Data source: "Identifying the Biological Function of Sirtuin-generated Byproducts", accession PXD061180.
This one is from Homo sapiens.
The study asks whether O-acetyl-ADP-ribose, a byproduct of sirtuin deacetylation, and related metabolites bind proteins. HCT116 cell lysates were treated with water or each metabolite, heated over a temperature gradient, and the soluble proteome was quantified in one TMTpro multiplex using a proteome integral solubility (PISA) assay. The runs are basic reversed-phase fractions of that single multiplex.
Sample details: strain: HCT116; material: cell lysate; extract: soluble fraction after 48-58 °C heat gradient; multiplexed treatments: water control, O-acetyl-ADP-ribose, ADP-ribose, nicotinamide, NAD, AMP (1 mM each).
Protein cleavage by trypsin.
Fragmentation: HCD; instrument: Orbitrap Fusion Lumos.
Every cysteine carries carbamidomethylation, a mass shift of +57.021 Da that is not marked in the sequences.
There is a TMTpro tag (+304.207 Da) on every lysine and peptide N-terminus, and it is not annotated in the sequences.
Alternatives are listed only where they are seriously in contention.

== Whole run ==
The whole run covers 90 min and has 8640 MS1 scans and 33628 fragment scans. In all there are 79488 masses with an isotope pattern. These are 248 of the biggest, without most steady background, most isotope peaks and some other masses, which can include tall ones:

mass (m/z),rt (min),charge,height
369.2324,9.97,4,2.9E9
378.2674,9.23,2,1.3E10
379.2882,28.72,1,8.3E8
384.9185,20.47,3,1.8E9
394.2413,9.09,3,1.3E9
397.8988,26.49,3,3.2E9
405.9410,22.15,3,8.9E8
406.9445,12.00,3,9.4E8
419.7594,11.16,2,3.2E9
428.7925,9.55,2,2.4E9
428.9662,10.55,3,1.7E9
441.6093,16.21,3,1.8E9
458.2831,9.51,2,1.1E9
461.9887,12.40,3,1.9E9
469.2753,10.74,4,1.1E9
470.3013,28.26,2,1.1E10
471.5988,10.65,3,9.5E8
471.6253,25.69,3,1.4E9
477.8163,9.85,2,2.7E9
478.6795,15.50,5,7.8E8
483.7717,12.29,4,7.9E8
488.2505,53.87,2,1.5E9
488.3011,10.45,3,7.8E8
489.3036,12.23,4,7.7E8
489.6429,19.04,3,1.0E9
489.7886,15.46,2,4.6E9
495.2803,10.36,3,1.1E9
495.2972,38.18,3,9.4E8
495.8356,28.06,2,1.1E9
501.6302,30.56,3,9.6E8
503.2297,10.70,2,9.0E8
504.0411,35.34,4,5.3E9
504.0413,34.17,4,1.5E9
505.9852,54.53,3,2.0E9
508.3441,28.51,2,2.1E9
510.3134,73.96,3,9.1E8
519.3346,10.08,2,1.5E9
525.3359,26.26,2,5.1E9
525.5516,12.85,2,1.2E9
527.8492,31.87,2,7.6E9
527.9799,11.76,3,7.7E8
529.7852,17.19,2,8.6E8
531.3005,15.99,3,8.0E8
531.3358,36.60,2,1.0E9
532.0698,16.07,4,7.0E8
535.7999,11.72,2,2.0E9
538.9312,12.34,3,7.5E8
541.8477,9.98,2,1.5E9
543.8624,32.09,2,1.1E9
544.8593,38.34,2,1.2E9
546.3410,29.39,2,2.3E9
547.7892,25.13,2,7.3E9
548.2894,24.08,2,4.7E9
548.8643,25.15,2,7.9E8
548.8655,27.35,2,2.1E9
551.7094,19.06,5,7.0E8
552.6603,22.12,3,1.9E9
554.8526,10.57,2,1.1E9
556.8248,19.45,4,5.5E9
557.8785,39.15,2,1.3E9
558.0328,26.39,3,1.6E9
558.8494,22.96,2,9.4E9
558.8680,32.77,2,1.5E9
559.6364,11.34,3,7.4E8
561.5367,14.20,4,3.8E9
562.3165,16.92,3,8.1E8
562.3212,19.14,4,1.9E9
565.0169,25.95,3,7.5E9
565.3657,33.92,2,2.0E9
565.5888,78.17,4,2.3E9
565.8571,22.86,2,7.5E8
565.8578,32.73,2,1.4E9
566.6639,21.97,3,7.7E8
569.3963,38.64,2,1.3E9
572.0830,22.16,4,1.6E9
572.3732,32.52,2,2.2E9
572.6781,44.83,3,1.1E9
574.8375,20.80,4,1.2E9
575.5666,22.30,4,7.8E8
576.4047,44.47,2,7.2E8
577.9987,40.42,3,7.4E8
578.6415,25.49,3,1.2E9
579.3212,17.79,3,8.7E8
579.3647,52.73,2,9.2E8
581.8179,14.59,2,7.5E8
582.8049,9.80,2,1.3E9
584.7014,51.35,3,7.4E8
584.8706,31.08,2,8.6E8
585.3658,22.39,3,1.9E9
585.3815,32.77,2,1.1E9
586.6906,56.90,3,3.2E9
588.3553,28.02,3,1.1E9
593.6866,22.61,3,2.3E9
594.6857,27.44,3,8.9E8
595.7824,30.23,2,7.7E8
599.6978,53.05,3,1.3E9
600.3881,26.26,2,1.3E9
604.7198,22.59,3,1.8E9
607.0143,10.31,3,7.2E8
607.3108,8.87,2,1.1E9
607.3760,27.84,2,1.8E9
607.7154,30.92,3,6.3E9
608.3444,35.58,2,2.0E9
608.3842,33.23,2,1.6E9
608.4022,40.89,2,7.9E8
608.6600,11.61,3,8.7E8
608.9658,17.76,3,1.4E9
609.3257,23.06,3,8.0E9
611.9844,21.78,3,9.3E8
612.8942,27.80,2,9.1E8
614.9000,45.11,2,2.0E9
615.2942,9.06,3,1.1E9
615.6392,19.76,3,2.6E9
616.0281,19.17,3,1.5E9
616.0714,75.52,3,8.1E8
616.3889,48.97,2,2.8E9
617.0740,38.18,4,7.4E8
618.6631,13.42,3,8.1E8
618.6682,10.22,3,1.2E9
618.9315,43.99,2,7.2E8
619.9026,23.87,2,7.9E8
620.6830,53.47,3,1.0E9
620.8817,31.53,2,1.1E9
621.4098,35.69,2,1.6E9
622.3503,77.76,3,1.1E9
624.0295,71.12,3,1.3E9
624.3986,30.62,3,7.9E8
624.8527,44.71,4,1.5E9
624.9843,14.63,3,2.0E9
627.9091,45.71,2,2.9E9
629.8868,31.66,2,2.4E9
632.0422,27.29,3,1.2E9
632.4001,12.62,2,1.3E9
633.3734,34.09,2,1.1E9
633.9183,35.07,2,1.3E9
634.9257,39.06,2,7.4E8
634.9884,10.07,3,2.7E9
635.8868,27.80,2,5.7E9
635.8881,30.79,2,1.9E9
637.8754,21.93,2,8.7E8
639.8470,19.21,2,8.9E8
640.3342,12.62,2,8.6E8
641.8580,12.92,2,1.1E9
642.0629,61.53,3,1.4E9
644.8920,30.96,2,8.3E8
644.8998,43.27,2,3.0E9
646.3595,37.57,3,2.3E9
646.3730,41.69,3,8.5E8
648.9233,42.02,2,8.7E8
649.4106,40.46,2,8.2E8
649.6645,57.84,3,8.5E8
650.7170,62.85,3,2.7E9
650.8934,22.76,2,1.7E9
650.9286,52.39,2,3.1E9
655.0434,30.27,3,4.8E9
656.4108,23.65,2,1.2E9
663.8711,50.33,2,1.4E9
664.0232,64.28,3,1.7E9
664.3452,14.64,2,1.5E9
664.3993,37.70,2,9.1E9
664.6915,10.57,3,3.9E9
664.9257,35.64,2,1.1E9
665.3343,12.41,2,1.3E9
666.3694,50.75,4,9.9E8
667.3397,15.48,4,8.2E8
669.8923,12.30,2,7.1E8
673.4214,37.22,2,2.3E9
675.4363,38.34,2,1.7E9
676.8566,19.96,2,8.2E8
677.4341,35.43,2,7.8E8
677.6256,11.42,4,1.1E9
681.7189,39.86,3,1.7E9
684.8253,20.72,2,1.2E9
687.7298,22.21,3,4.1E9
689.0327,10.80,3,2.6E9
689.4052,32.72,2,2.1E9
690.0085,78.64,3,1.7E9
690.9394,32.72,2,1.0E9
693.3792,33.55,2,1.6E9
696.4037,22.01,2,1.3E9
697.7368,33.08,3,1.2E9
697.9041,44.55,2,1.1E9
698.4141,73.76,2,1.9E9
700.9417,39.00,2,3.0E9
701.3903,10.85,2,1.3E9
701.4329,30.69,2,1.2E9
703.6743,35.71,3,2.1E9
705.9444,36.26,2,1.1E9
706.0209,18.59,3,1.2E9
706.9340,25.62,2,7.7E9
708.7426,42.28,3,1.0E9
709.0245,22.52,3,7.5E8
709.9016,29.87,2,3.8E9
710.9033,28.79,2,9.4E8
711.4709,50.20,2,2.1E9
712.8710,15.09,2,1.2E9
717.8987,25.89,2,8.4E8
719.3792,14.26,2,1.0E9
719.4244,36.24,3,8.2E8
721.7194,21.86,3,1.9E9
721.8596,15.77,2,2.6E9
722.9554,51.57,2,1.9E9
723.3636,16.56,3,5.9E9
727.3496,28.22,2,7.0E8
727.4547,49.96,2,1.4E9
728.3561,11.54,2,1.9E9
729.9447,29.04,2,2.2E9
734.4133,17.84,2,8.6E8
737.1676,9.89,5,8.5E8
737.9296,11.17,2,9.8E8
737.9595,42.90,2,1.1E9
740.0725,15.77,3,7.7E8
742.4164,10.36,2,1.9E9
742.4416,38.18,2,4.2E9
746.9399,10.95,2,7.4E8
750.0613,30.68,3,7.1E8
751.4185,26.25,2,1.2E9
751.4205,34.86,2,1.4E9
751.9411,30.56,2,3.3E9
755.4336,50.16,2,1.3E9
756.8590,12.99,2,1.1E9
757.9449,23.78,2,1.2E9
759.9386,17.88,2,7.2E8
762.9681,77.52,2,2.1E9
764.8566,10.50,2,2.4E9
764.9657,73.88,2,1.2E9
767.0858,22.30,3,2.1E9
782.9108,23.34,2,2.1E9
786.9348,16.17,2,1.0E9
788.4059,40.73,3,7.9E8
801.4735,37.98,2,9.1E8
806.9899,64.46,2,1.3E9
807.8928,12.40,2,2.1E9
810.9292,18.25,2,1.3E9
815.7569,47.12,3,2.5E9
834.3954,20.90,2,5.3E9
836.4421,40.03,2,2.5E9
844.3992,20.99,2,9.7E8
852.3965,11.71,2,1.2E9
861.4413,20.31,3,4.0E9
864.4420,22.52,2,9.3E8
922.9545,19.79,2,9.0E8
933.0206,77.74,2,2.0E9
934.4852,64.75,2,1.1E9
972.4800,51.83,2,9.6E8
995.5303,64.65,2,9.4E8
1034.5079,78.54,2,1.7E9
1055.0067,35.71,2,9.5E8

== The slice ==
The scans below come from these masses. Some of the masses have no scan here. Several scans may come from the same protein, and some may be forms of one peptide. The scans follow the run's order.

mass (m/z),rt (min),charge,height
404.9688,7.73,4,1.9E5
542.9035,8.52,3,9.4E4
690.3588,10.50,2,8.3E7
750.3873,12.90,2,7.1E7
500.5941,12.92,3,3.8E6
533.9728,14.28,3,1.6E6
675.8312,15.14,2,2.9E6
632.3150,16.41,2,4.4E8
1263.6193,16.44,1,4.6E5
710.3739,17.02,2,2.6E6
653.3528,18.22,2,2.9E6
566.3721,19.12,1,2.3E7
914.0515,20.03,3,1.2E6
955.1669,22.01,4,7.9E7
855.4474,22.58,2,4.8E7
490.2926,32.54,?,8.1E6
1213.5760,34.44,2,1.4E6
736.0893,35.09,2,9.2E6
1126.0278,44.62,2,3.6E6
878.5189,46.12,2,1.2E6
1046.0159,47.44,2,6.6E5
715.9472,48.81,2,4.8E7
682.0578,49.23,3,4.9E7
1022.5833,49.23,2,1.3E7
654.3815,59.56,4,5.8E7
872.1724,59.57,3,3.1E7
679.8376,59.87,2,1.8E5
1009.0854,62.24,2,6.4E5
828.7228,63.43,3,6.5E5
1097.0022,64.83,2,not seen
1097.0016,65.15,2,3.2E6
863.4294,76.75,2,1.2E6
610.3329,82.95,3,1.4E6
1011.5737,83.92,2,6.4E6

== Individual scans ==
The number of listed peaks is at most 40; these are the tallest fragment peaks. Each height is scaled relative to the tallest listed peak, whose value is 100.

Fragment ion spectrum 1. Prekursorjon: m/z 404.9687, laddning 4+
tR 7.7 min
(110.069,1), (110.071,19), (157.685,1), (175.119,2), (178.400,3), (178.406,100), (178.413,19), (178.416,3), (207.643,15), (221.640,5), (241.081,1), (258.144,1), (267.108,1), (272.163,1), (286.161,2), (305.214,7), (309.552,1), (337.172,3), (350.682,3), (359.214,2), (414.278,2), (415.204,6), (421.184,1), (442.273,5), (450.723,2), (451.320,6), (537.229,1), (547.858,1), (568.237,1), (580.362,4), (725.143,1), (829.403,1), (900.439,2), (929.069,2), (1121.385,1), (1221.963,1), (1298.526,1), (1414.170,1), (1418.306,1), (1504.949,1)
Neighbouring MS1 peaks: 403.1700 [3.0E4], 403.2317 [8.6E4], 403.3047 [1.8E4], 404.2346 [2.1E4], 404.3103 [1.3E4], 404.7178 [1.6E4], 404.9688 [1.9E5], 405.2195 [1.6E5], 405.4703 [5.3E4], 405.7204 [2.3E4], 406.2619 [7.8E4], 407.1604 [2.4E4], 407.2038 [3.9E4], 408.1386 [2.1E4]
Peaks accounted for:
110.07  imm. H
305.21  cleaved tag
451.32  y1
415.20  b4++
442.27  b1
221.64  b1++
580.36  y2
350.68  b3++
450.72  b5++
414.28  a1
359.21  y3++
286.16  b2++
900.44  b5
829.40  b4
Shortlist:
  HEEEAHEK - confident

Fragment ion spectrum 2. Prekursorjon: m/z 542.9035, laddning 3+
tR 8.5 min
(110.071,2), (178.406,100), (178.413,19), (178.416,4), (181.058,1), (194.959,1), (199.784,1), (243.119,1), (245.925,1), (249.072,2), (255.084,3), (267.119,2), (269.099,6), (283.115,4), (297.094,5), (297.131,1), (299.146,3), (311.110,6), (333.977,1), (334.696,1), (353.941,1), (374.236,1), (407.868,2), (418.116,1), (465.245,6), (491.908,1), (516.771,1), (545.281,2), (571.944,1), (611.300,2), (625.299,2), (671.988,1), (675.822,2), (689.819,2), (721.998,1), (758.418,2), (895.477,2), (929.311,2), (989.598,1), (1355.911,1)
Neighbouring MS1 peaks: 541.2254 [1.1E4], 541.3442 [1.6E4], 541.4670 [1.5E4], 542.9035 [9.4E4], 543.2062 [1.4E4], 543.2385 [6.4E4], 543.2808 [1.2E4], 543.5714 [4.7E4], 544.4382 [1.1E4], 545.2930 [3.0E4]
Peaks accounted for:
465.25  b1
110.07  imm. H
895.48  b5
758.42  b4
249.07  y2
689.82  b9++
545.28  b7++
625.30  b8++
516.77  b6++
Shortlist:
  CPPVHHGCEDD - probable

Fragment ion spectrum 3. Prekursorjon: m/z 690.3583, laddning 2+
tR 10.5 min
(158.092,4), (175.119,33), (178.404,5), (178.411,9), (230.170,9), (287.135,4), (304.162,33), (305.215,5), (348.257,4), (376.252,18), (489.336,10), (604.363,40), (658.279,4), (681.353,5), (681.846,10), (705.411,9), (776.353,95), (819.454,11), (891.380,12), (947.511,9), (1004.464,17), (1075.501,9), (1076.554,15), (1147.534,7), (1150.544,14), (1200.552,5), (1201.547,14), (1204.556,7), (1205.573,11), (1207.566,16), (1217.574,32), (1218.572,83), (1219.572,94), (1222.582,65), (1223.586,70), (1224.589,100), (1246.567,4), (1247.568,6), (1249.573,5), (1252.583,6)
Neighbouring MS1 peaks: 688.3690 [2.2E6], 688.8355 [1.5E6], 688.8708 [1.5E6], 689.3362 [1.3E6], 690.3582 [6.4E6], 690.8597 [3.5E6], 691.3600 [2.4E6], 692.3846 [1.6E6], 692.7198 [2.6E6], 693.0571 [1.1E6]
Peaks accounted for:
175.12  y1
304.16  y2
376.25  b1
1004.46  y8
1076.55  b7
891.38  y7
489.34  b2
681.85  precursor-NH3++
305.22  cleaved tag
681.35  precursor-H2O++
348.26  a1
287.14  y2-NH3
158.09  y1-NH3
Shortlist:
  ALENETNER - possible

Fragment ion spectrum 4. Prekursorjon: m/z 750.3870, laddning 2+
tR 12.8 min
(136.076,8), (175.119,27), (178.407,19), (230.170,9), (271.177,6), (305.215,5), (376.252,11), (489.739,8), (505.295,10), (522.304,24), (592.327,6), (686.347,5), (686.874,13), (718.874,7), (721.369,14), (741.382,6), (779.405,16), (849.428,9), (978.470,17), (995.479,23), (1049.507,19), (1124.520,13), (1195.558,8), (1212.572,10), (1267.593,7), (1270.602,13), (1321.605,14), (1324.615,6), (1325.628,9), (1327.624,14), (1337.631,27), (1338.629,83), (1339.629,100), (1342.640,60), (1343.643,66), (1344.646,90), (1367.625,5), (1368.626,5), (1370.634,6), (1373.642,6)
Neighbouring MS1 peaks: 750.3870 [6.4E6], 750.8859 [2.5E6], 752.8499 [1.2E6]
Peaks accounted for:
175.12  y1
522.30  y4
995.48  y8
1049.51  b7
978.47  b6
779.41  y6
721.37  b4
1124.52  y9
376.25  b1
1212.57  b8
505.30  b2
849.43  b5
136.08  imm. Y
271.18  y2-NH3
741.38  precursor-H2O++
592.33  b3
305.22  cleaved tag
Shortlist:
  AESEQEAYLR - confident

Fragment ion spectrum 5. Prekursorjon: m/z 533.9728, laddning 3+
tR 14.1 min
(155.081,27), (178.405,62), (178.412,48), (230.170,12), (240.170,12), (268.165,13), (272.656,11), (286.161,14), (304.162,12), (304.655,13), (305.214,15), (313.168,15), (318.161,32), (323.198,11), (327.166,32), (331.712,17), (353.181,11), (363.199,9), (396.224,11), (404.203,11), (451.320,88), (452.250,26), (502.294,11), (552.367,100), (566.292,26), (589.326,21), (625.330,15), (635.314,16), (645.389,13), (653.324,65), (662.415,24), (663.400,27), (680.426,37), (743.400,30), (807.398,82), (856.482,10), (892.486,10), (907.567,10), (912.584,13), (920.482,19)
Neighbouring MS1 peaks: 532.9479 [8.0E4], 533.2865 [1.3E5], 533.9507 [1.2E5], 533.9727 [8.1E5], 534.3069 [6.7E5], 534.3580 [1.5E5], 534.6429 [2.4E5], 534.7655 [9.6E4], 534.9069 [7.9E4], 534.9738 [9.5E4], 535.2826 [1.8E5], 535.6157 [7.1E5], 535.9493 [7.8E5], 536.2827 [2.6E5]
Peaks accounted for:
552.37  y2
451.32  y1
807.40  b5
653.32  b3
680.43  y3
743.40  b5-CH4SO
663.40  y3-NH3
155.08  int PG
566.29  b2
452.25  b1
662.42  y3-H2O
589.33  b3-CH4SO
920.48  b6
331.71  y3-H2O++
635.31  b3-H2O
305.21  cleaved tag
625.33  a3
268.17  int PGL
502.29  b2-CH4SO
396.22  int PGLQ
892.49  a6
856.48  b6-CH4SO
Shortlist:
  M(ox)NSPGLQTK - confident

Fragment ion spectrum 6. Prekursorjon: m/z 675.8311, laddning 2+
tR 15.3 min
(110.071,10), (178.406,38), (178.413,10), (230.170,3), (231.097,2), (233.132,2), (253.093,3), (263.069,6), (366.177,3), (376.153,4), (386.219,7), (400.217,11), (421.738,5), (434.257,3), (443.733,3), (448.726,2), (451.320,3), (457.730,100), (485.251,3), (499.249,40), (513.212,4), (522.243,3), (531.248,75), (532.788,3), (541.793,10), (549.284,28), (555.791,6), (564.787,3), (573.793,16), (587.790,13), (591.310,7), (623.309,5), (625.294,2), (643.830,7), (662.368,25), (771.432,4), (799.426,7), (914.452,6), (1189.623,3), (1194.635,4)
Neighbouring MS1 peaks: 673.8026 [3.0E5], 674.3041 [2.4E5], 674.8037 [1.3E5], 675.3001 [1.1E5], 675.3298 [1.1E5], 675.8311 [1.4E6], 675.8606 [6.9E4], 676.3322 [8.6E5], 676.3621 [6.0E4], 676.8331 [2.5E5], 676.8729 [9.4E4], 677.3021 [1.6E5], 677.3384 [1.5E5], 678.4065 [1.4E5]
Peaks accounted for:
457.73  b5++
531.25  b6++
549.28  b2
662.37  b3
587.79  b7++
400.22  b4++
110.07  imm. H
643.83  precursor-CH4SO++
799.43  b4
263.07  int DM(ox)
914.45  b5
623.31  b8++
771.43  a4
513.21  int LHDM(ox)
376.15  int DM(ox)L
253.09  int HD
366.18  int DLH
434.26  b1
522.24  b6-H2O++
625.29  y6-CH4SO
448.73  b5-H2O++
Shortlist:
  EDLHDM(ox)LAS - confident

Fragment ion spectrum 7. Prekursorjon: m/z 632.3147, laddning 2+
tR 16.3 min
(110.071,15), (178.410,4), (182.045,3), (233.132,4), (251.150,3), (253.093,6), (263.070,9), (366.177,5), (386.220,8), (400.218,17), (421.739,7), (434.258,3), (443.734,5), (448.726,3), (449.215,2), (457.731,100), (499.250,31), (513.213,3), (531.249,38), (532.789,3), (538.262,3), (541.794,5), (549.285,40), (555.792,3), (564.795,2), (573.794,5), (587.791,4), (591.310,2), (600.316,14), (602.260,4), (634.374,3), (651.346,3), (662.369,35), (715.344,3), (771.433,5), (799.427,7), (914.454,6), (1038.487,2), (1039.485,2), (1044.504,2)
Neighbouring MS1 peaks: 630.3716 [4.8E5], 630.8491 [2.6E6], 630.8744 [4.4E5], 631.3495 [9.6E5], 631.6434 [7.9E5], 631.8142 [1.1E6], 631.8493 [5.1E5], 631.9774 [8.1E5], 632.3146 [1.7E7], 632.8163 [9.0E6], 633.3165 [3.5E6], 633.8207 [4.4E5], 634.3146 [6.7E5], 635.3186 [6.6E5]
Against scan 6, this peptide measures about 87.03 Da lighter. Recurring here: scan 6's b2, b3, b4, b4++, b5, b5++, b6++ and b7++.
Peaks accounted for:
457.73  b5++
549.29  b2
531.25  b6++
662.37  b3
400.22  b4++
110.07  imm. H
600.32  precursor-CH4SO++
263.07  int DM(ox)
799.43  b4
914.45  b5
253.09  int HD
771.43  a4
366.18  int DLH
602.26  y5
587.79  b7++
634.37  a3
538.26  y5-CH4SO
513.21  int LHDM(ox)
448.73  b5-H2O++
434.26  b1
251.15  int LH
715.34  y6
651.35  y6-CH4SO
Shortlist:
  EDLHDM(ox)LA - confident

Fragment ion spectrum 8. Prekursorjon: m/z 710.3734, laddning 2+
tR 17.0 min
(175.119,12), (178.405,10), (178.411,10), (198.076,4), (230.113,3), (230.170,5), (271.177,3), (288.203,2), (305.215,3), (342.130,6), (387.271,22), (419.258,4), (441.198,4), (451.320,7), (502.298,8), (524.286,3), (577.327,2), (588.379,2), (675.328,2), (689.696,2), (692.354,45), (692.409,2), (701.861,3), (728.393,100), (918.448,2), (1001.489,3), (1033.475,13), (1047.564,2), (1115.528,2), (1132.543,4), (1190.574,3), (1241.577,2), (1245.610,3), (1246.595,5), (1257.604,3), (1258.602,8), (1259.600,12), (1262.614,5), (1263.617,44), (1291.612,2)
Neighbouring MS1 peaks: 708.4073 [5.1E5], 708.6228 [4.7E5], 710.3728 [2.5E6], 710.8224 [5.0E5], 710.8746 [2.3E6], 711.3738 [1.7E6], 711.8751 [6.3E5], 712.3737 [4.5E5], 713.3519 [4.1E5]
Peaks accounted for:
728.39  y6
692.35  b4
387.27  y3
1033.48  b7
175.12  y1
502.30  y4
342.13  int DPE
419.26  b1
1132.54  b8
441.20  int PEDV
305.22  cleaved tag
1001.49  y9
701.86  precursor-NH3++
271.18  y2-NH3
577.33  b3
288.20  y2
675.33  b4-NH3
918.45  b6
Shortlist:
  NGTDPEDVIR - confident

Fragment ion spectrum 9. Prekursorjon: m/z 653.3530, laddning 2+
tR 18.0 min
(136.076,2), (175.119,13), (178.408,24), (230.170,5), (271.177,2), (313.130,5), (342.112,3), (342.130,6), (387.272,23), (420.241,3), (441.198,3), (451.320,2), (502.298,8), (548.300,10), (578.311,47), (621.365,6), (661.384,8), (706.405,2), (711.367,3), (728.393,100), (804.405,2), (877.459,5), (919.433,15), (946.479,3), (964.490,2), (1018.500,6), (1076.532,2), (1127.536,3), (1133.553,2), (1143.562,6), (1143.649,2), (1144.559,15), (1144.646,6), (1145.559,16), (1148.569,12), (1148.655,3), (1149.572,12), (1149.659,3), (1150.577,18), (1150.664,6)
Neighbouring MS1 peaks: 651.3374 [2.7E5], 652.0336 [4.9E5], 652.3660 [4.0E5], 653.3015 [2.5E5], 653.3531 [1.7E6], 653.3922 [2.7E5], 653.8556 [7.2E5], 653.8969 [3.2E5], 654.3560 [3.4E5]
Against scan 8, this peptide measures about 114.04 Da lighter. The peaks in common include that scan's y1, y3, y4 and y6. Moved by the same mass: that scan's b4 to 578.31 (b3 here), b6 to 804.41 (b5 here), b7 to 919.43 (b6 here), b8 to 1018.50 (b7 here).
Peaks accounted for:
728.39  y6
578.31  b3
387.27  y3
919.43  b6
175.12  y1
502.30  y4
1018.50  b7
342.13  int DPE
441.20  int PEDV
711.37  y6-NH3
271.18  y2-NH3
804.41  b5
Shortlist:
  GTDPEDVIR - confident

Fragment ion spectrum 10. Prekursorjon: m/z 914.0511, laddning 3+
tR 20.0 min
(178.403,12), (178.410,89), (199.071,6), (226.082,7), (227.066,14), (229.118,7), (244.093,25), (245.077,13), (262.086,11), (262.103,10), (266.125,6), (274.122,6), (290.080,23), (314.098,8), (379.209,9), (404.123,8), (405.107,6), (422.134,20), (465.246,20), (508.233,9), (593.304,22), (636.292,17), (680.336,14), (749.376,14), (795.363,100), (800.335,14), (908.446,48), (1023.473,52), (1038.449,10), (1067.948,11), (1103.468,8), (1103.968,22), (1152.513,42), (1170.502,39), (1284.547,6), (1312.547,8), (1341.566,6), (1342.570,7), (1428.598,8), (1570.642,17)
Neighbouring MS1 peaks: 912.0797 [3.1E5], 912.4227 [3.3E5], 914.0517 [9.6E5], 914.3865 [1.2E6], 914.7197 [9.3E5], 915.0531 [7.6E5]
Peaks accounted for:
795.36  b4
1023.47  b6
908.45  b5
1152.51  b7
1170.50  y10
244.09  y2-H2O
290.08  int EC
593.30  b2
422.13  y3
465.25  b1
1570.64  b11
636.29  int PCLHGA
800.34  y7
680.34  b3
245.08  y2-NH3
262.09  int EC-CO
1067.95  b16++
262.10  y2
508.23  int PCLH
379.21  int LHGA
404.12  y3-H2O
1103.47  b17++
1312.55  b8
1428.60  y13
229.12  int DI
1342.57  y12 isotope
1341.57  y12
266.13  int HGA
405.11  y3-NH3
274.12  int CL
1284.55  y11
Shortlist:
  CQSDIDECSGNPCLHGALCEN - confident

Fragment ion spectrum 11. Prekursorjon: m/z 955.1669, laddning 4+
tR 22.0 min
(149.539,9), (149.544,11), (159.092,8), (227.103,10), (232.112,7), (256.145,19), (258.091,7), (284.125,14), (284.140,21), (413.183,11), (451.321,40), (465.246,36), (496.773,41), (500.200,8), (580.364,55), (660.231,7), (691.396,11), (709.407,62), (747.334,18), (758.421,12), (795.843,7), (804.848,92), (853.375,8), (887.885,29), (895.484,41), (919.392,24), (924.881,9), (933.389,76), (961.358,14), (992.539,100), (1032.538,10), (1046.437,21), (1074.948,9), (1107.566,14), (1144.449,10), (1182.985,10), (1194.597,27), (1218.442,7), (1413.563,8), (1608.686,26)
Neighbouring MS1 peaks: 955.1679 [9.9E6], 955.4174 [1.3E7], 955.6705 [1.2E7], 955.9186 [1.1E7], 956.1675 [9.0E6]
Against scan 2, this peptide measures about 2190.95 Da heavier. Shared peaks include scan 2's b1, b4 and b5.
Peaks accounted for:
992.54  y5
804.85  b11++
933.39  b13++
709.41  y3
580.36  y2
496.77  y5++
895.48  b5
451.32  y1
465.25  b1
1194.60  y7
1608.69  b11
284.14  int PW
1046.44  b15++
256.15  int PW-CO
747.33  b10++
284.13  int PEG
1107.57  y6
758.42  b4
413.18  int PWE
691.40  y3-H2O
227.10  int PE
1032.54  b6
1182.99  b18++
1074.95  b16++
853.38  b12++
159.09  imm. W
1413.56  b22++
500.20  int PEGSE
795.84  b11-H2O++
660.23  int PEGSEC
258.09  int PC
Shortlist:
  CPPVHHGCEDDPCPEGSECVSDPWEEK - confident

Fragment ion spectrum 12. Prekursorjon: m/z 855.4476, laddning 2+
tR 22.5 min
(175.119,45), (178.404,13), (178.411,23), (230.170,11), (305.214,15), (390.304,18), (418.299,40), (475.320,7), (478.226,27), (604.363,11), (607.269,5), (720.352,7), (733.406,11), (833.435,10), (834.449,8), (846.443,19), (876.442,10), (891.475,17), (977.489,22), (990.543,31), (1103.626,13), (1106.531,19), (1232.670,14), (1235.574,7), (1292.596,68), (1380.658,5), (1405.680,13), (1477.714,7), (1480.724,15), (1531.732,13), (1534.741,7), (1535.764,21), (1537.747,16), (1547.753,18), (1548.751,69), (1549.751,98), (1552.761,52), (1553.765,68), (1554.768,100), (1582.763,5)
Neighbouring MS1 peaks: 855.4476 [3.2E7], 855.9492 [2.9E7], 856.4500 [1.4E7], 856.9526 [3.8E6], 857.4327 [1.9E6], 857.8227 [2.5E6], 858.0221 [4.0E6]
Peaks accounted for:
1292.60  y12
175.12  y1
418.30  b1
990.54  b7
478.23  y4
977.49  y9
1535.76  b12
846.44  precursor-H2O++
1106.53  y10
390.30  a1
891.48  b6
305.21  cleaved tag
1232.67  b9
1103.63  b8
604.36  b3
733.41  b4
876.44  y8
834.45  b5
475.32  b2
1235.57  y11
720.35  y6
607.27  y5
Shortlist:
  IGEETGVIETSDR - confident

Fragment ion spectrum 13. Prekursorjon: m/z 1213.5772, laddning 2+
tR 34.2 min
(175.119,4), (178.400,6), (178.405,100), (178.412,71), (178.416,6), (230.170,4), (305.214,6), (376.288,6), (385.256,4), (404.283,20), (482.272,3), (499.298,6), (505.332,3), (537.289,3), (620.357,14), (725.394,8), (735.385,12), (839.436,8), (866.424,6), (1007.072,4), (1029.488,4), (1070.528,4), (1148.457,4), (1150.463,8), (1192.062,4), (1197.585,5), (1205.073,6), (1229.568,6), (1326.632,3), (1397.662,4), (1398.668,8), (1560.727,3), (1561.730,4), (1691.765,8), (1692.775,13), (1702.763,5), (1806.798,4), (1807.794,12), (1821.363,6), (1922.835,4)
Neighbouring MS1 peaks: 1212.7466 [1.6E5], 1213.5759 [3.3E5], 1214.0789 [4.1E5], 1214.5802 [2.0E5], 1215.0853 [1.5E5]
Peaks accounted for:
404.28  b1
620.36  b3
1692.78  y14 isotope
735.39  b4
1691.77  y14
839.44  y7
725.39  y6
305.21  cleaved tag
866.42  b5
499.30  y4
376.29  a1
1205.07  precursor-NH3++
1229.57  b8
1197.59  y10
1397.66  y12
1806.80  y15
175.12  y1
1029.49  b6
385.26  y3
1561.73  y13 isotope
1326.63  y11
482.27  y4-NH3
505.33  b2
1560.73  y13
Shortlist:
  VTDDMYAEQTENPENPLR - confident

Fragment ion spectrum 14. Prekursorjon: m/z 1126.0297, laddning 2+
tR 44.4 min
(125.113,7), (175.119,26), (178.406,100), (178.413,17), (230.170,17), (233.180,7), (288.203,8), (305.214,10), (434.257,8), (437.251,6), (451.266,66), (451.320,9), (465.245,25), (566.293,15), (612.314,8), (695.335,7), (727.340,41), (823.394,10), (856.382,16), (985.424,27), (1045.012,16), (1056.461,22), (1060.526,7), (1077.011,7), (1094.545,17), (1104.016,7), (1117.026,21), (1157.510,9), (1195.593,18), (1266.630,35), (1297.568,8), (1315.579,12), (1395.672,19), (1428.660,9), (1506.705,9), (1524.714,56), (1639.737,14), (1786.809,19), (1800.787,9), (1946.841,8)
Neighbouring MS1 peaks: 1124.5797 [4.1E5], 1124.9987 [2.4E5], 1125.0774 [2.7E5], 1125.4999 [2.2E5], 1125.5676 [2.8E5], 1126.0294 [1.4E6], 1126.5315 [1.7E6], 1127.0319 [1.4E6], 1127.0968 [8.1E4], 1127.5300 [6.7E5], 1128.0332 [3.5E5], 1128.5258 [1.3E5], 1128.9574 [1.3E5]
Peaks accounted for:
451.27  y3
1524.71  y13
727.34  b3
1266.63  y11
985.42  b5
175.12  y1
465.25  b1
1056.46  b6
1117.03  precursor-H2O++
1395.67  y12
1786.81  y15
1195.59  y10
1094.55  y9
856.38  b4
566.29  y4
1639.74  y14
1315.58  b9
305.21  cleaved tag
823.39  y6
1506.71  y13-H2O
1428.66  b10
1800.79  b13
1157.51  b7
612.31  b2
288.20  y2
1297.57  b9-H2O
1946.84  b14-NH3
695.34  y5
437.25  a1
Shortlist:
  CFDEEATGTIQEDYLR - confident

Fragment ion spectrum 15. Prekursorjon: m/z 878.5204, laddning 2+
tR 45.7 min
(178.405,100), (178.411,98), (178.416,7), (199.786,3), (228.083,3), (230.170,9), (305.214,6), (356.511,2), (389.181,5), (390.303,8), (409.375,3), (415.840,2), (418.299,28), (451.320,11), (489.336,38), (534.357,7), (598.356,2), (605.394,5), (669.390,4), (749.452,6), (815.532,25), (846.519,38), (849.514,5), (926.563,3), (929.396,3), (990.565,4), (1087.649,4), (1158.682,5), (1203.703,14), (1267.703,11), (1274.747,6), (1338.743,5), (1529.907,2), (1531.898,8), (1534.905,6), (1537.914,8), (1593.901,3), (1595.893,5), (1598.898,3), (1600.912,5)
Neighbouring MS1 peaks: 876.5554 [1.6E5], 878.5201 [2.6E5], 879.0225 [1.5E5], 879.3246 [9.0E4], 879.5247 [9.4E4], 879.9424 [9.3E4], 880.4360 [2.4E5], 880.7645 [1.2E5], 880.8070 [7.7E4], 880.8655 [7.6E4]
Peaks accounted for:
489.34  b2
846.52  precursor-CH4SO++
418.30  b1
815.53  y5-CH4SO
1203.70  y8-CH4SO
1267.70  y8
451.32  y1
390.30  a1
534.36  y2-CH4SO
305.21  cleaved tag
1274.75  y9-CH4SO
749.45  b4
1338.74  y9
1158.68  b8
389.18  int PYQ
605.39  y3-CH4SO
1087.65  b7
990.57  y6-NH3
669.39  y3
598.36  y2
Shortlist:
  LAPYQPLAM(ox)K - confident

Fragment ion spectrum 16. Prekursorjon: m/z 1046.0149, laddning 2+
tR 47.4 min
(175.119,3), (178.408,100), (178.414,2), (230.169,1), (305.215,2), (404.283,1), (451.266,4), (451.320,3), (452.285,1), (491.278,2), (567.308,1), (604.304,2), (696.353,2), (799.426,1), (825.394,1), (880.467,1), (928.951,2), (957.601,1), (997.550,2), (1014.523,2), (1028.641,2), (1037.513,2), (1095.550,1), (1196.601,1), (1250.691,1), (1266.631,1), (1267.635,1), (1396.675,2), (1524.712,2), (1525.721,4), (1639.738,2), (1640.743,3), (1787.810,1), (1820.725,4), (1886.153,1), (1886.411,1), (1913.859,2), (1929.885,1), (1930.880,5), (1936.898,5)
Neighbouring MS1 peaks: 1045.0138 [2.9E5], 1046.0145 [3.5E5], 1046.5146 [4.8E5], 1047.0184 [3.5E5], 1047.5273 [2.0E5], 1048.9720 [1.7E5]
Against scan 14, the neutral mass is about 160.03 Da lighter. Recurring here: scan 14's y1, y3, y11, y13 and y14. Shifted by that mass: that scan's b2 to 452.29 (b1 here), b3 to 567.31 (b2 here), b4 to 696.35 (b3 here), b5 to 825.39 (b4 here), b13 to 1640.74 (b12 here).
Peaks accounted for:
451.27  y3
1525.72  b11
175.12  y1
1640.74  b12
1524.71  y13
1037.51  y8
1639.74  y14
696.35  b3
1396.68  b10
305.22  cleaved tag
825.39  b4
567.31  b2
1267.64  y11 isotope
452.29  b1
1266.63  y11
Shortlist:
  FDEEATGTIQEDYLR - confident

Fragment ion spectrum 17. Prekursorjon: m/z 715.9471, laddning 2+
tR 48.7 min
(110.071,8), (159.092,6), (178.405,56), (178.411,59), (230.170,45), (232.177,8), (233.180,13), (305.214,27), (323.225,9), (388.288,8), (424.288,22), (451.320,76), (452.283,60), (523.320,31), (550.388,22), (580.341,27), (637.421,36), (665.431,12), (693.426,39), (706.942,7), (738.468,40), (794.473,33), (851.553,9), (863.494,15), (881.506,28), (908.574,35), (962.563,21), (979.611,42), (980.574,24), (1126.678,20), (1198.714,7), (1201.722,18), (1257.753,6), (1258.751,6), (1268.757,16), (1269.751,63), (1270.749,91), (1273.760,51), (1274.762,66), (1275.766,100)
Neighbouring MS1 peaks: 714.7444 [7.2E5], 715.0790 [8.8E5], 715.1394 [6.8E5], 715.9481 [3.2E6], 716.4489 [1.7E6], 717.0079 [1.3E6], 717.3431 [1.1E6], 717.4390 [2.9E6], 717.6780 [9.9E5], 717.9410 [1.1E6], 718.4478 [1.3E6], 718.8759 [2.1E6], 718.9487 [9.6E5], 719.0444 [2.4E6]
Peaks accounted for:
451.32  y1
452.28  b1
979.61  y7
738.47  y4
693.43  b4
637.42  y3
908.57  y6
794.47  b5
523.32  b2
881.51  b6
305.21  cleaved tag
580.34  b3
980.57  b7
550.39  y2
424.29  a1
962.56  b7-H2O
863.49  b6-H2O
665.43  a4
851.55  y5
706.94  precursor-H2O++
Shortlist:
  FAGLTSVK - confident

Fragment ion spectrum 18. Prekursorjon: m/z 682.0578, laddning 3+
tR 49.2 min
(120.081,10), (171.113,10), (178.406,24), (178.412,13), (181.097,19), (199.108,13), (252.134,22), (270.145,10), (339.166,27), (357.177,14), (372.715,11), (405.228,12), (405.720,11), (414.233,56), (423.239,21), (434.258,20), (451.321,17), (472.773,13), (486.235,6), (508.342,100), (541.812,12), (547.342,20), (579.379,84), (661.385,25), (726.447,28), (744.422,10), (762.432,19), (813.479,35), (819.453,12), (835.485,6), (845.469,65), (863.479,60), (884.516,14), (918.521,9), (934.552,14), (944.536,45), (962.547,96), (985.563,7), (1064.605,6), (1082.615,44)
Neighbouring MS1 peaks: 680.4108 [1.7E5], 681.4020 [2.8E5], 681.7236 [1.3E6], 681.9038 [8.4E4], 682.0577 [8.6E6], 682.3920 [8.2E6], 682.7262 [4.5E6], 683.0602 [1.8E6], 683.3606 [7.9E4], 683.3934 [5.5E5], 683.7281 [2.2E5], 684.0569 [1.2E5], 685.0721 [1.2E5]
Peaks accounted for:
508.34  y2
962.55  b6
579.38  y3
845.47  b5-H2O
863.48  b5
944.54  b6-H2O
1082.62  y8
813.48  y5
726.45  y4
661.39  b3
252.13  int PTA-H2O
434.26  b1
547.34  b2
181.10  int PT-H2O
762.43  b4
451.32  y1
884.52  y6
357.18  int PTAS
934.55  a6
199.11  int PT
541.81  y8++
270.15  int PTA
120.08  imm. F
171.11  int PT-CO
744.42  b4-H2O
985.56  y7
1064.61  y8-H2O
835.49  a5
Shortlist:
  ELNTTVPTASFAGK - confident

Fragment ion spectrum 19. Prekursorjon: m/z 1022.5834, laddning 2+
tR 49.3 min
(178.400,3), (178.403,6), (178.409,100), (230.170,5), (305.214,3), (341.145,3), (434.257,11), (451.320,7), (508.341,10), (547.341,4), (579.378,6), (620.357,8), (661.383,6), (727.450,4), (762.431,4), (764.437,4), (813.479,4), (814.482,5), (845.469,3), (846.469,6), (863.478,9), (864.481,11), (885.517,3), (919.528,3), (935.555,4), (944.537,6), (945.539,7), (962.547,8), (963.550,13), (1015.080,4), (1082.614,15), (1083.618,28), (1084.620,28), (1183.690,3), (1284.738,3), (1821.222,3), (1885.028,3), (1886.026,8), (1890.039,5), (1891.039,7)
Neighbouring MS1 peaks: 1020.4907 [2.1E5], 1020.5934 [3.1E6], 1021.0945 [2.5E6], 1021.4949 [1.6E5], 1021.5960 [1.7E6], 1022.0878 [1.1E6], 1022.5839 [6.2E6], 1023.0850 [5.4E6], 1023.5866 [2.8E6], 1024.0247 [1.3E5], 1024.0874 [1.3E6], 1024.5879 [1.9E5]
The same neutral mass as scan 18, in a different charge state and at about the same time. Recurring here: scan 18's b4, b5, b6, y1, y2, y3, y5 and y8.
Peaks accounted for:
1082.61  y8
434.26  b1
508.34  y2
863.48  b5
962.55  b6
451.32  y1
661.38  b3
944.54  b6-H2O
579.38  y3
547.34  b2
813.48  y5
762.43  b4
305.21  cleaved tag
845.47  b5-H2O
Shortlist:
  ELNTTVPTASFAGK - confident

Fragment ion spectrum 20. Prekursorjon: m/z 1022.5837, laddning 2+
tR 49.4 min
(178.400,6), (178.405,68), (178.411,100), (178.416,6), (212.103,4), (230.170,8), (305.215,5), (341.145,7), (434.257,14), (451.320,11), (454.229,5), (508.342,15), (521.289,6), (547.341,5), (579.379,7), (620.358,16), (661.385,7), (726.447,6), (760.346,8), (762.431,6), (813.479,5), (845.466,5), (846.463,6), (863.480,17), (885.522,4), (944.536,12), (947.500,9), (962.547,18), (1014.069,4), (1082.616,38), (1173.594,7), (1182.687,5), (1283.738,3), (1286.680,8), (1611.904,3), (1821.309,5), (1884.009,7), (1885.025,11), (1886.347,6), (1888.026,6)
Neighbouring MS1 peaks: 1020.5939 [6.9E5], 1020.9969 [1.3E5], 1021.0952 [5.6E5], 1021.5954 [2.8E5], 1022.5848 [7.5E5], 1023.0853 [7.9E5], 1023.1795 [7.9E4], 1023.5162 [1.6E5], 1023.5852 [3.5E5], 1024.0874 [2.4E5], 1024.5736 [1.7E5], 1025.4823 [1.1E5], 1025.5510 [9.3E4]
Same precursor as scan 19 and at about the same time. Shared peaks include that scan's b4, b5, b6, y1, y2, y3, y5 and y8.
Peaks accounted for:
1082.62  y8
962.55  b6
863.48  b5
508.34  y2
434.26  b1
944.54  b6-H2O
451.32  y1
661.39  b3
579.38  y3
726.45  y4
762.43  b4
813.48  y5
305.22  cleaved tag
845.47  b5-H2O
547.34  b2
1014.07  precursor-NH3++
Shortlist:
  ELNTTVPTASFAGK - confident

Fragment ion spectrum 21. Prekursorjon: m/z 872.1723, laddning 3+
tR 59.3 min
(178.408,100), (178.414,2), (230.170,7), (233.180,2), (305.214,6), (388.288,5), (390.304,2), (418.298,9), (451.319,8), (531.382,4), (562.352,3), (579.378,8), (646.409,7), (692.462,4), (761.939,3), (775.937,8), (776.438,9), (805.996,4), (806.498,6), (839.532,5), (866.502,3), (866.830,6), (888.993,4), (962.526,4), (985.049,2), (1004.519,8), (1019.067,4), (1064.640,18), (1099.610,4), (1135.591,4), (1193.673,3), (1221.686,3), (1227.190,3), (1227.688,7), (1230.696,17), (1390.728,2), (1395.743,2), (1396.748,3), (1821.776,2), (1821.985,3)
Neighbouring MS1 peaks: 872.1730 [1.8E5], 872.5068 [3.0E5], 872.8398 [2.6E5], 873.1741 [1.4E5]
Peaks accounted for:
1064.64  y6
776.44  b8++ isotope
418.30  b1
451.32  y1
1004.52  b6
775.94  b8++
579.38  y2
646.41  b3
866.83  precursor-NH3+++ isotope
806.50  y8++ isotope
305.21  cleaved tag
839.53  y4
692.46  y3
806.00  y8++
531.38  b2
866.50  precursor-NH3+++
562.35  y2-NH3
985.05  y11++
390.30  a1
Shortlist:
  ILDENDNKPQFLQK - confident

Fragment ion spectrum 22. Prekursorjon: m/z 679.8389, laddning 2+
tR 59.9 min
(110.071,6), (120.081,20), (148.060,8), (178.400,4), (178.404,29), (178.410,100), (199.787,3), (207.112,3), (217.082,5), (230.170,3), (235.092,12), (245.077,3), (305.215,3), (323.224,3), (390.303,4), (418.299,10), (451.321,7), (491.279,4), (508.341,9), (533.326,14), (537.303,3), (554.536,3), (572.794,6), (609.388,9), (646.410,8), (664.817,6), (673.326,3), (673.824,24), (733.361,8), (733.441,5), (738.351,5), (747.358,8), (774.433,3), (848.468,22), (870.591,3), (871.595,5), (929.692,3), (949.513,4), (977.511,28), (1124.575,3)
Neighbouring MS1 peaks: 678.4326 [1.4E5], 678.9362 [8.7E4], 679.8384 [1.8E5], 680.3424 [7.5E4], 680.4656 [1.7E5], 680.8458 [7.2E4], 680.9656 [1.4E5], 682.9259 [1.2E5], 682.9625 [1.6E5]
Peaks accounted for:
977.51  b6
848.47  b5
120.08  imm. F
533.33  b2
235.09  y2
418.30  b1
148.06  y1
646.41  b3
733.44  b4
217.08  y2-H2O
949.51  a6
390.30  a1
1124.58  b7
305.22  cleaved tag
Shortlist:
  LDISDEFSE - confident

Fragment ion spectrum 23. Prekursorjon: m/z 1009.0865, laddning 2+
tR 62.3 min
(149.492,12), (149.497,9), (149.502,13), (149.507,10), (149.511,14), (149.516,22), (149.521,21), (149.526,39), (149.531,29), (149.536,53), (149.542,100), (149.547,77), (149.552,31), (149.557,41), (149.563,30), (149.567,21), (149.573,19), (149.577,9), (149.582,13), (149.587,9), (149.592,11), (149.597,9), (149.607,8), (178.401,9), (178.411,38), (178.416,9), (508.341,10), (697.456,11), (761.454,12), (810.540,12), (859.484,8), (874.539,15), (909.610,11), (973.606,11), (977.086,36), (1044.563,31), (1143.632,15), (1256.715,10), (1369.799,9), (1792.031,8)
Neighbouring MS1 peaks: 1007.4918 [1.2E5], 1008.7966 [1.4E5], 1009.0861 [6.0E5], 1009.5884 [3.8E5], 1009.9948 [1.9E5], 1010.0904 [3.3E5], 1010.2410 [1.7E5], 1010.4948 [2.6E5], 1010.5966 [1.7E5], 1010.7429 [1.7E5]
Peaks accounted for:
977.09  precursor-CH4SO++
1044.56  y7
1143.63  y8
874.54  b5
761.45  b4
810.54  b5-CH4SO
697.46  b4-CH4SO
973.61  b6
909.61  b6-CH4SO
1256.72  y9
508.34  y2
1369.80  y10
859.48  y5
Shortlist:
  PM(ox)VLLVGQYSTGK - probable

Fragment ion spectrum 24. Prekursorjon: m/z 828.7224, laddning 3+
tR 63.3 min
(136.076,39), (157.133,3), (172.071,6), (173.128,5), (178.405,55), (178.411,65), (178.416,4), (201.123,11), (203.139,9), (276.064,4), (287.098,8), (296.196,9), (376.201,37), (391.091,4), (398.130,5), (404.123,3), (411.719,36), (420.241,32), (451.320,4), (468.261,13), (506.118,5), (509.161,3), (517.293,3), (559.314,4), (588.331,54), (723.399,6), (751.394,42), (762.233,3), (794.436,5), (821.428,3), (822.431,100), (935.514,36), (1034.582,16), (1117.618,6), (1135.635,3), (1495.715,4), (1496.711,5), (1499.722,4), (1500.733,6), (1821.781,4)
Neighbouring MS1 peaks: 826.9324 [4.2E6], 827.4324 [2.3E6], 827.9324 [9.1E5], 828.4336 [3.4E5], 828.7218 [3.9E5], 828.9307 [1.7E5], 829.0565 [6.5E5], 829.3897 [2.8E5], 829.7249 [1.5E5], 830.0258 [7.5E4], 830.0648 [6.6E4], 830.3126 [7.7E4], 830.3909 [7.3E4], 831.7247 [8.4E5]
Peaks accounted for:
822.43  b5
588.33  b3
751.39  b4
136.08  imm. Y
935.51  b6
420.24  b1
1034.58  b7
201.12  int VT
203.14  y2
287.10  int NGD
172.07  int NG
723.40  a4
1117.62  b8-H2O
794.44  a5
506.12  int DDCD
173.13  int VT-CO
276.06  int DC
391.09  int DDC
404.12  int CDQ
517.29  b2
1135.64  b8
Shortlist:
  DPAYAIVTVDDCDQGANGDIA - probable

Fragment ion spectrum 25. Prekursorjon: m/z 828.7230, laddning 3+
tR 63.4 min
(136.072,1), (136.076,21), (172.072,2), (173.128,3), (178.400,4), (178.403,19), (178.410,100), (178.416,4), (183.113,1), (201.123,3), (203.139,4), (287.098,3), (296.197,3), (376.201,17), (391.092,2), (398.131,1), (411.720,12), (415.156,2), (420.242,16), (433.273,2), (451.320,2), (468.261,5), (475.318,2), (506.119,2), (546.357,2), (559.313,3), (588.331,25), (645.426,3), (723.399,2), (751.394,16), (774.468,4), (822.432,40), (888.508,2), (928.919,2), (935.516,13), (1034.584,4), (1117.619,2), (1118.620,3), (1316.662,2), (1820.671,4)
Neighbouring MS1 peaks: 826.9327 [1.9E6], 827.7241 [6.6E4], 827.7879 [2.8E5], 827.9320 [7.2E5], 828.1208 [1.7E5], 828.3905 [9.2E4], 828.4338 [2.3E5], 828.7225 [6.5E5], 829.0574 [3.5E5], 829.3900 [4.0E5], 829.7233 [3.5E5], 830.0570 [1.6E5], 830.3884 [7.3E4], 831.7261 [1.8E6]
The same precursor as scan 24 and at about the same time. The peaks in common include that scan's b1, b3, b4, b5, b6, b7 and y2.
Peaks accounted for:
822.43  b5
588.33  b3
136.08  imm. Y
751.39  b4
420.24  b1
935.52  b6
1034.58  b7
203.14  y2
287.10  int NGD
391.09  int DDC
723.40  a4
1117.62  b8-H2O
506.12  int DDCD
Shortlist:
  DPAYAIVTVDDCDQGANGDIA - probable

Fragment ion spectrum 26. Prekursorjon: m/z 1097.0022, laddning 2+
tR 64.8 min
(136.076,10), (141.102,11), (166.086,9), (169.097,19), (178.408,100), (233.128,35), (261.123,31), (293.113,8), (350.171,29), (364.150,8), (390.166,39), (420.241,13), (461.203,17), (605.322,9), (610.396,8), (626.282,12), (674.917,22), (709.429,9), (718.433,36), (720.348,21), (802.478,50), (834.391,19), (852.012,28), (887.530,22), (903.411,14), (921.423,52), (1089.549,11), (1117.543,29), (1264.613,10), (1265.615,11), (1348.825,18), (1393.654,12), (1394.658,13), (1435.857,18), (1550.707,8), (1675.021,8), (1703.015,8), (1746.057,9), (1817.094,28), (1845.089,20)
Peaks accounted for:
921.42  b6
390.17  int PYE
1117.54  b8
720.35  b4
834.39  b5
461.20  int PYEA
903.41  b6-H2O
1394.66  b10 isotope
420.24  b1
1393.65  b10
626.28  y5
1265.62  b9 isotope
1089.55  a8
136.08  imm. Y
1264.61  b9
605.32  b3
166.09  y1
364.15  int FES
Shortlist:
  DANDNSPVFESSPYEAF - confident

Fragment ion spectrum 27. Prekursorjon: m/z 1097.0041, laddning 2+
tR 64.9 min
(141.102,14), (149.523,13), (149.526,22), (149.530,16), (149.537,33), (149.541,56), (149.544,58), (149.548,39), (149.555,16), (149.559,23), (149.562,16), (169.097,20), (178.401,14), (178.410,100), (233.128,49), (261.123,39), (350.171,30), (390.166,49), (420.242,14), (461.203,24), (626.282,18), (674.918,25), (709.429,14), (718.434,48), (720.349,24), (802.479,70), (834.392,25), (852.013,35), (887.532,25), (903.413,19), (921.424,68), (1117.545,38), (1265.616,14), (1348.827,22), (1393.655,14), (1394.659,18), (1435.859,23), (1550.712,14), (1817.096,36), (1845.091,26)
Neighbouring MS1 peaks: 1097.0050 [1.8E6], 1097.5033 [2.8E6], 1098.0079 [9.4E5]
The same precursor as scan 26 and at about the same time. Shared peaks include that scan's b1, b4, b5, b6, b8, b10 and y5.
Peaks accounted for:
921.42  b6
1117.55  b8
834.39  b5
720.35  b4
903.41  b6-H2O
626.28  y5
1394.66  b10 isotope
1393.66  b10
420.24  b1
Shortlist:
  DANDNSPVFESSPYEAF - probable

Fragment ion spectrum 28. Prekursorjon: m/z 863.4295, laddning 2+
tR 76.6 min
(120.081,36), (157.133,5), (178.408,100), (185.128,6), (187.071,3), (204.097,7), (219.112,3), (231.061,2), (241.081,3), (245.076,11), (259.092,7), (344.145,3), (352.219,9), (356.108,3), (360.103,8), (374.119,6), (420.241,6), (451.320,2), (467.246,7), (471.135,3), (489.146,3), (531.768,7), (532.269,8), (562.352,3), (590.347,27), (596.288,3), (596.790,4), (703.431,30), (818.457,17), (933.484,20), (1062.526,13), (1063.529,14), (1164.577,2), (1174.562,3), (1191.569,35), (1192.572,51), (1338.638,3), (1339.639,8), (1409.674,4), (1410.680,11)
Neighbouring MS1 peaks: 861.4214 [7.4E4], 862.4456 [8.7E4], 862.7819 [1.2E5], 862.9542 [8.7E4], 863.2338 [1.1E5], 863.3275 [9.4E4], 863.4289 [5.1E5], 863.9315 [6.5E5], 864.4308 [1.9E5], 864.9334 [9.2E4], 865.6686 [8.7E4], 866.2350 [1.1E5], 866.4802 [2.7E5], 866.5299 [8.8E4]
Peaks accounted for:
1192.57  b8 isotope
120.08  imm. F
1191.57  b8
703.43  b4
590.35  b3
933.48  b6
818.46  b5
1063.53  b7 isotope
1062.53  b7
245.08  int DE
360.10  int DDE
204.10  y2
259.09  int EE
185.13  int AL
374.12  int DEE
420.24  b1
157.13  int AL-CO
1409.67  b10
489.15  int DDEE
1338.64  b9
187.07  y2-NH3
344.15  int LDD
562.35  a3
356.11  int DEE-H2O
219.11  int FA
241.08  int EE-H2O
231.06  int DD
Shortlist:
  DGLLDDEEFALAN - confident

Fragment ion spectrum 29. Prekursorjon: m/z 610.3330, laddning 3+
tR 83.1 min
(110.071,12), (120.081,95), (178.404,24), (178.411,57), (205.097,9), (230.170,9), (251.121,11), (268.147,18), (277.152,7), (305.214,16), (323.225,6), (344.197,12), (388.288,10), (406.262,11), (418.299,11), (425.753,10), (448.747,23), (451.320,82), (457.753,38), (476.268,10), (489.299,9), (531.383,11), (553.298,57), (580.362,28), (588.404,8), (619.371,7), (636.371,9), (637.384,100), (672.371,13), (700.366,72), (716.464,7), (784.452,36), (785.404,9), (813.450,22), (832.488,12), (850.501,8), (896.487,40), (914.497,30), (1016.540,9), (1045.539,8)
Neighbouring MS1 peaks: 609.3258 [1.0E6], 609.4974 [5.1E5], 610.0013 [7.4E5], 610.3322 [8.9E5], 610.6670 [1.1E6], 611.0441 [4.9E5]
Peaks accounted for:
637.38  y3
120.08  imm. F
451.32  y1
700.37  b3
553.30  b2
896.49  b5-H2O
784.45  y4
914.50  b5
580.36  y2
813.45  b4
305.21  cleaved tag
672.37  a3
406.26  b1
636.37  b3-CH4SO
489.30  b2-CH4SO
205.10  int FG
1016.54  y6
1045.54  b6
850.50  b5-CH4SO
619.37  y3-H2O
Shortlist:
  TM(ox)FLTMFGEK - confident

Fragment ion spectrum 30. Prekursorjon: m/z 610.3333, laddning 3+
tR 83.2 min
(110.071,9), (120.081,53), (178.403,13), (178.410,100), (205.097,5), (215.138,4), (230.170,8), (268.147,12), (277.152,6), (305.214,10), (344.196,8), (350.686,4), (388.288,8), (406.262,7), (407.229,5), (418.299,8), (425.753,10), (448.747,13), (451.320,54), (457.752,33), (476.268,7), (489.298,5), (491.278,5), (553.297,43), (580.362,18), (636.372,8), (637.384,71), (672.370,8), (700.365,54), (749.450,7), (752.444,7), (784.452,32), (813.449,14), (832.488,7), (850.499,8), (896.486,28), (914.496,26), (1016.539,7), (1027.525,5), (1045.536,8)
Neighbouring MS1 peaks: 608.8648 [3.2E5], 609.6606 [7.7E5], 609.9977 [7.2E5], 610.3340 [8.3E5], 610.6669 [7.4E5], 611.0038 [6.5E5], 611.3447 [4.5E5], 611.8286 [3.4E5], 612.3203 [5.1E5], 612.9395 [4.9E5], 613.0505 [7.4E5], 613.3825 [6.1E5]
The same precursor as scan 29 and at about the same time. Shared peaks include scan 29's b4, b5, b6, y1, y2, y3, y4 and y6.
Peaks accounted for:
637.38  y3
700.37  b3
451.32  y1
120.08  imm. F
553.30  b2
784.45  y4
896.49  b5-H2O
914.50  b5
580.36  y2
813.45  b4
305.21  cleaved tag
636.37  b3-CH4SO
1045.54  b6
672.37  a3
850.50  b5-CH4SO
1016.54  y6
406.26  b1
749.45  b4-CH4SO
205.10  int FG
1027.53  b6-H2O
489.30  b2-CH4SO
215.14  int LT
Shortlist:
  TM(ox)FLTMFGEK - confident

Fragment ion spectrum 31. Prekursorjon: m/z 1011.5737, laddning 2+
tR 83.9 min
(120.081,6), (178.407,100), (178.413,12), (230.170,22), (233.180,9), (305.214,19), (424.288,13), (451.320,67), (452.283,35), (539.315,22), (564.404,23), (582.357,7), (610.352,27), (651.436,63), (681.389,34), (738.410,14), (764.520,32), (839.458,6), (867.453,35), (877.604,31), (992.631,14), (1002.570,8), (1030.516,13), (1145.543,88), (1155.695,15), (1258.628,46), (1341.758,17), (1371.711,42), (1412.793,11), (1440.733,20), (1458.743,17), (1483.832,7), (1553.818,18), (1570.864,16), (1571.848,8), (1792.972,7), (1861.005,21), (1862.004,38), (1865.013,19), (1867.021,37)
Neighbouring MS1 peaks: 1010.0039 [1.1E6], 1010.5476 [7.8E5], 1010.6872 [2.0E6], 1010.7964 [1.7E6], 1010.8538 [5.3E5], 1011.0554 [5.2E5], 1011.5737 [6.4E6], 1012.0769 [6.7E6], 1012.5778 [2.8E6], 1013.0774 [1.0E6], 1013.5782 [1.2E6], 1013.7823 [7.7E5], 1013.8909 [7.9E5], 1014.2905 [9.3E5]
Peaks accounted for:
1145.54  b8
451.32  y1
651.44  y3
1258.63  b9
1371.71  b10
452.28  b1
867.45  b6
681.39  b4
764.52  y4
877.60  y5
610.35  b3
564.40  y2
539.32  b2
1440.73  b11-H2O
305.21  cleaved tag
1553.82  b12-H2O
1341.76  y9
1458.74  b11
1570.86  y12
1155.70  y7
738.41  b5
992.63  y6
424.29  a1
1030.52  b7
1412.79  y10
1002.57  precursor-H2O++
582.36  a3
1483.83  y11
839.46  a6
120.08  imm. F
Shortlist:
  FSAAGEYDILSIK - confident

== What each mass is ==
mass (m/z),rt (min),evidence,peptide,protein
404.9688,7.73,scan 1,HEEEAHEK,CIT
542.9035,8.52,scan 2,CPPVHHGCEDD,FAT1
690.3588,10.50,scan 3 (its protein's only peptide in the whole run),ALENETNER (uncertain),"CEP57L1, if the peptide is right (rests on one peptide)"
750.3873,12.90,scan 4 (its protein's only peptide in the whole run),AESEQEAYLR,DIABLO (rests on one peptide)
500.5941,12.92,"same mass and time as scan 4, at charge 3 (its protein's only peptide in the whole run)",AESEQEAYLR,DIABLO (rests on one peptide)
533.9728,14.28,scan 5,M(ox)NSPGLQTK,CIT
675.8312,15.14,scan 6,EDLHDM(ox)LAS,MYL12A (or a close relative)
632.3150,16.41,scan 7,EDLHDM(ox)LA,MYL12A (or a close relative)
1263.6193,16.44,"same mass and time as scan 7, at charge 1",EDLHDM(ox)LA,MYL12A (or a close relative)
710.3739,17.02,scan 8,NGTDPEDVIR,MYL12A (or a close relative)
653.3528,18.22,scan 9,GTDPEDVIR,MYL12A (or a close relative)
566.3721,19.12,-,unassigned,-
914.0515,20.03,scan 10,CQSDIDECSGNPCLHGALCEN,FAT1
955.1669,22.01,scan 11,CPPVHHGCEDDPCPEGSECVSDPWEEK,FAT1
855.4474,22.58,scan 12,IGEETGVIETSDR,FAT1
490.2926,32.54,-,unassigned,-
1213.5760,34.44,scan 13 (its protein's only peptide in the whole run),VTDDMYAEQTENPENPLR,QRICH1 (rests on one peptide)
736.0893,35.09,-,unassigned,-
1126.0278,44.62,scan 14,CFDEEATGTIQEDYLR,MYL12A (or a close relative)
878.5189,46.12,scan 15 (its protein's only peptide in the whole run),LAPYQPLAM(ox)K,INTS9 (rests on one peptide)
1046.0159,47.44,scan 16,FDEEATGTIQEDYLR,MYL12A (or a close relative)
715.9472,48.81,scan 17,FAGLTSVK,FAT1
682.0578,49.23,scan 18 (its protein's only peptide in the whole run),ELNTTVPTASFAGK,MIX23 (rests on one peptide)
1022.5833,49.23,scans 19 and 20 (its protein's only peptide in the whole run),ELNTTVPTASFAGK,MIX23 (rests on one peptide)
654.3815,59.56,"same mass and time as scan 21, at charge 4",ILDENDNKPQFLQK,FAT1
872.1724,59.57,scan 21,ILDENDNKPQFLQK,FAT1
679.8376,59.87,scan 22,LDISDEFSE,EHD1 (or a close relative)
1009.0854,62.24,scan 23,PM(ox)VLLVGQYSTGK,EHD1 (or a close relative)
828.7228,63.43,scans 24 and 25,DPAYAIVTVDDCDQGANGDIA,FAT1
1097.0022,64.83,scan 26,DANDNSPVFESSPYEAF,FAT1
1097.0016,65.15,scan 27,DANDNSPVFESSPYEAF,FAT1
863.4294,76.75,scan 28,DGLLDDEEFALAN,EHD1
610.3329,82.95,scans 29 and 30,TM(ox)FLTMFGEK,MYL12A (or a close relative)
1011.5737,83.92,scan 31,FSAAGEYDILSIK,FAT1

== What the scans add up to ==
- Scans 1 and 5: 2 peptides of Citron Rho-interacting kinase (CIT, O14578). These scans cover residues 749-756 and 1430-1438 of its 2027 residues.
- Scans 2, 10, 11, 12, 17, 21, 24, 25, 26, 27 and 31: 9 peptides of Protocadherin Fat 1 (FAT1, Q14517). These scans cover residues 270-290, 1084-1096, 1235-1248, 1314-1326, 1959-1966, 2801-2817, 3787-3813 and 4124-4144 of its 4588 residues.
- Scans 6, 7, 8, 9, 14, 16, 29 and 30: 7 peptides of Myosin regulatory light chain 12A (MYL12A, P19105). These scans cover residues 51-59, 83-92, 94-103 and 108-123 of its 171 residues. Each could also come from a close relative.
- Scans 22, 23 and 28: 3 peptides of EH domain-containing protein 1 (EHD1, Q9H4M9). These scans cover residues 59-71, 194-202 and 493-505 of its 534 residues. 2 of the peptides could also come from a close relative.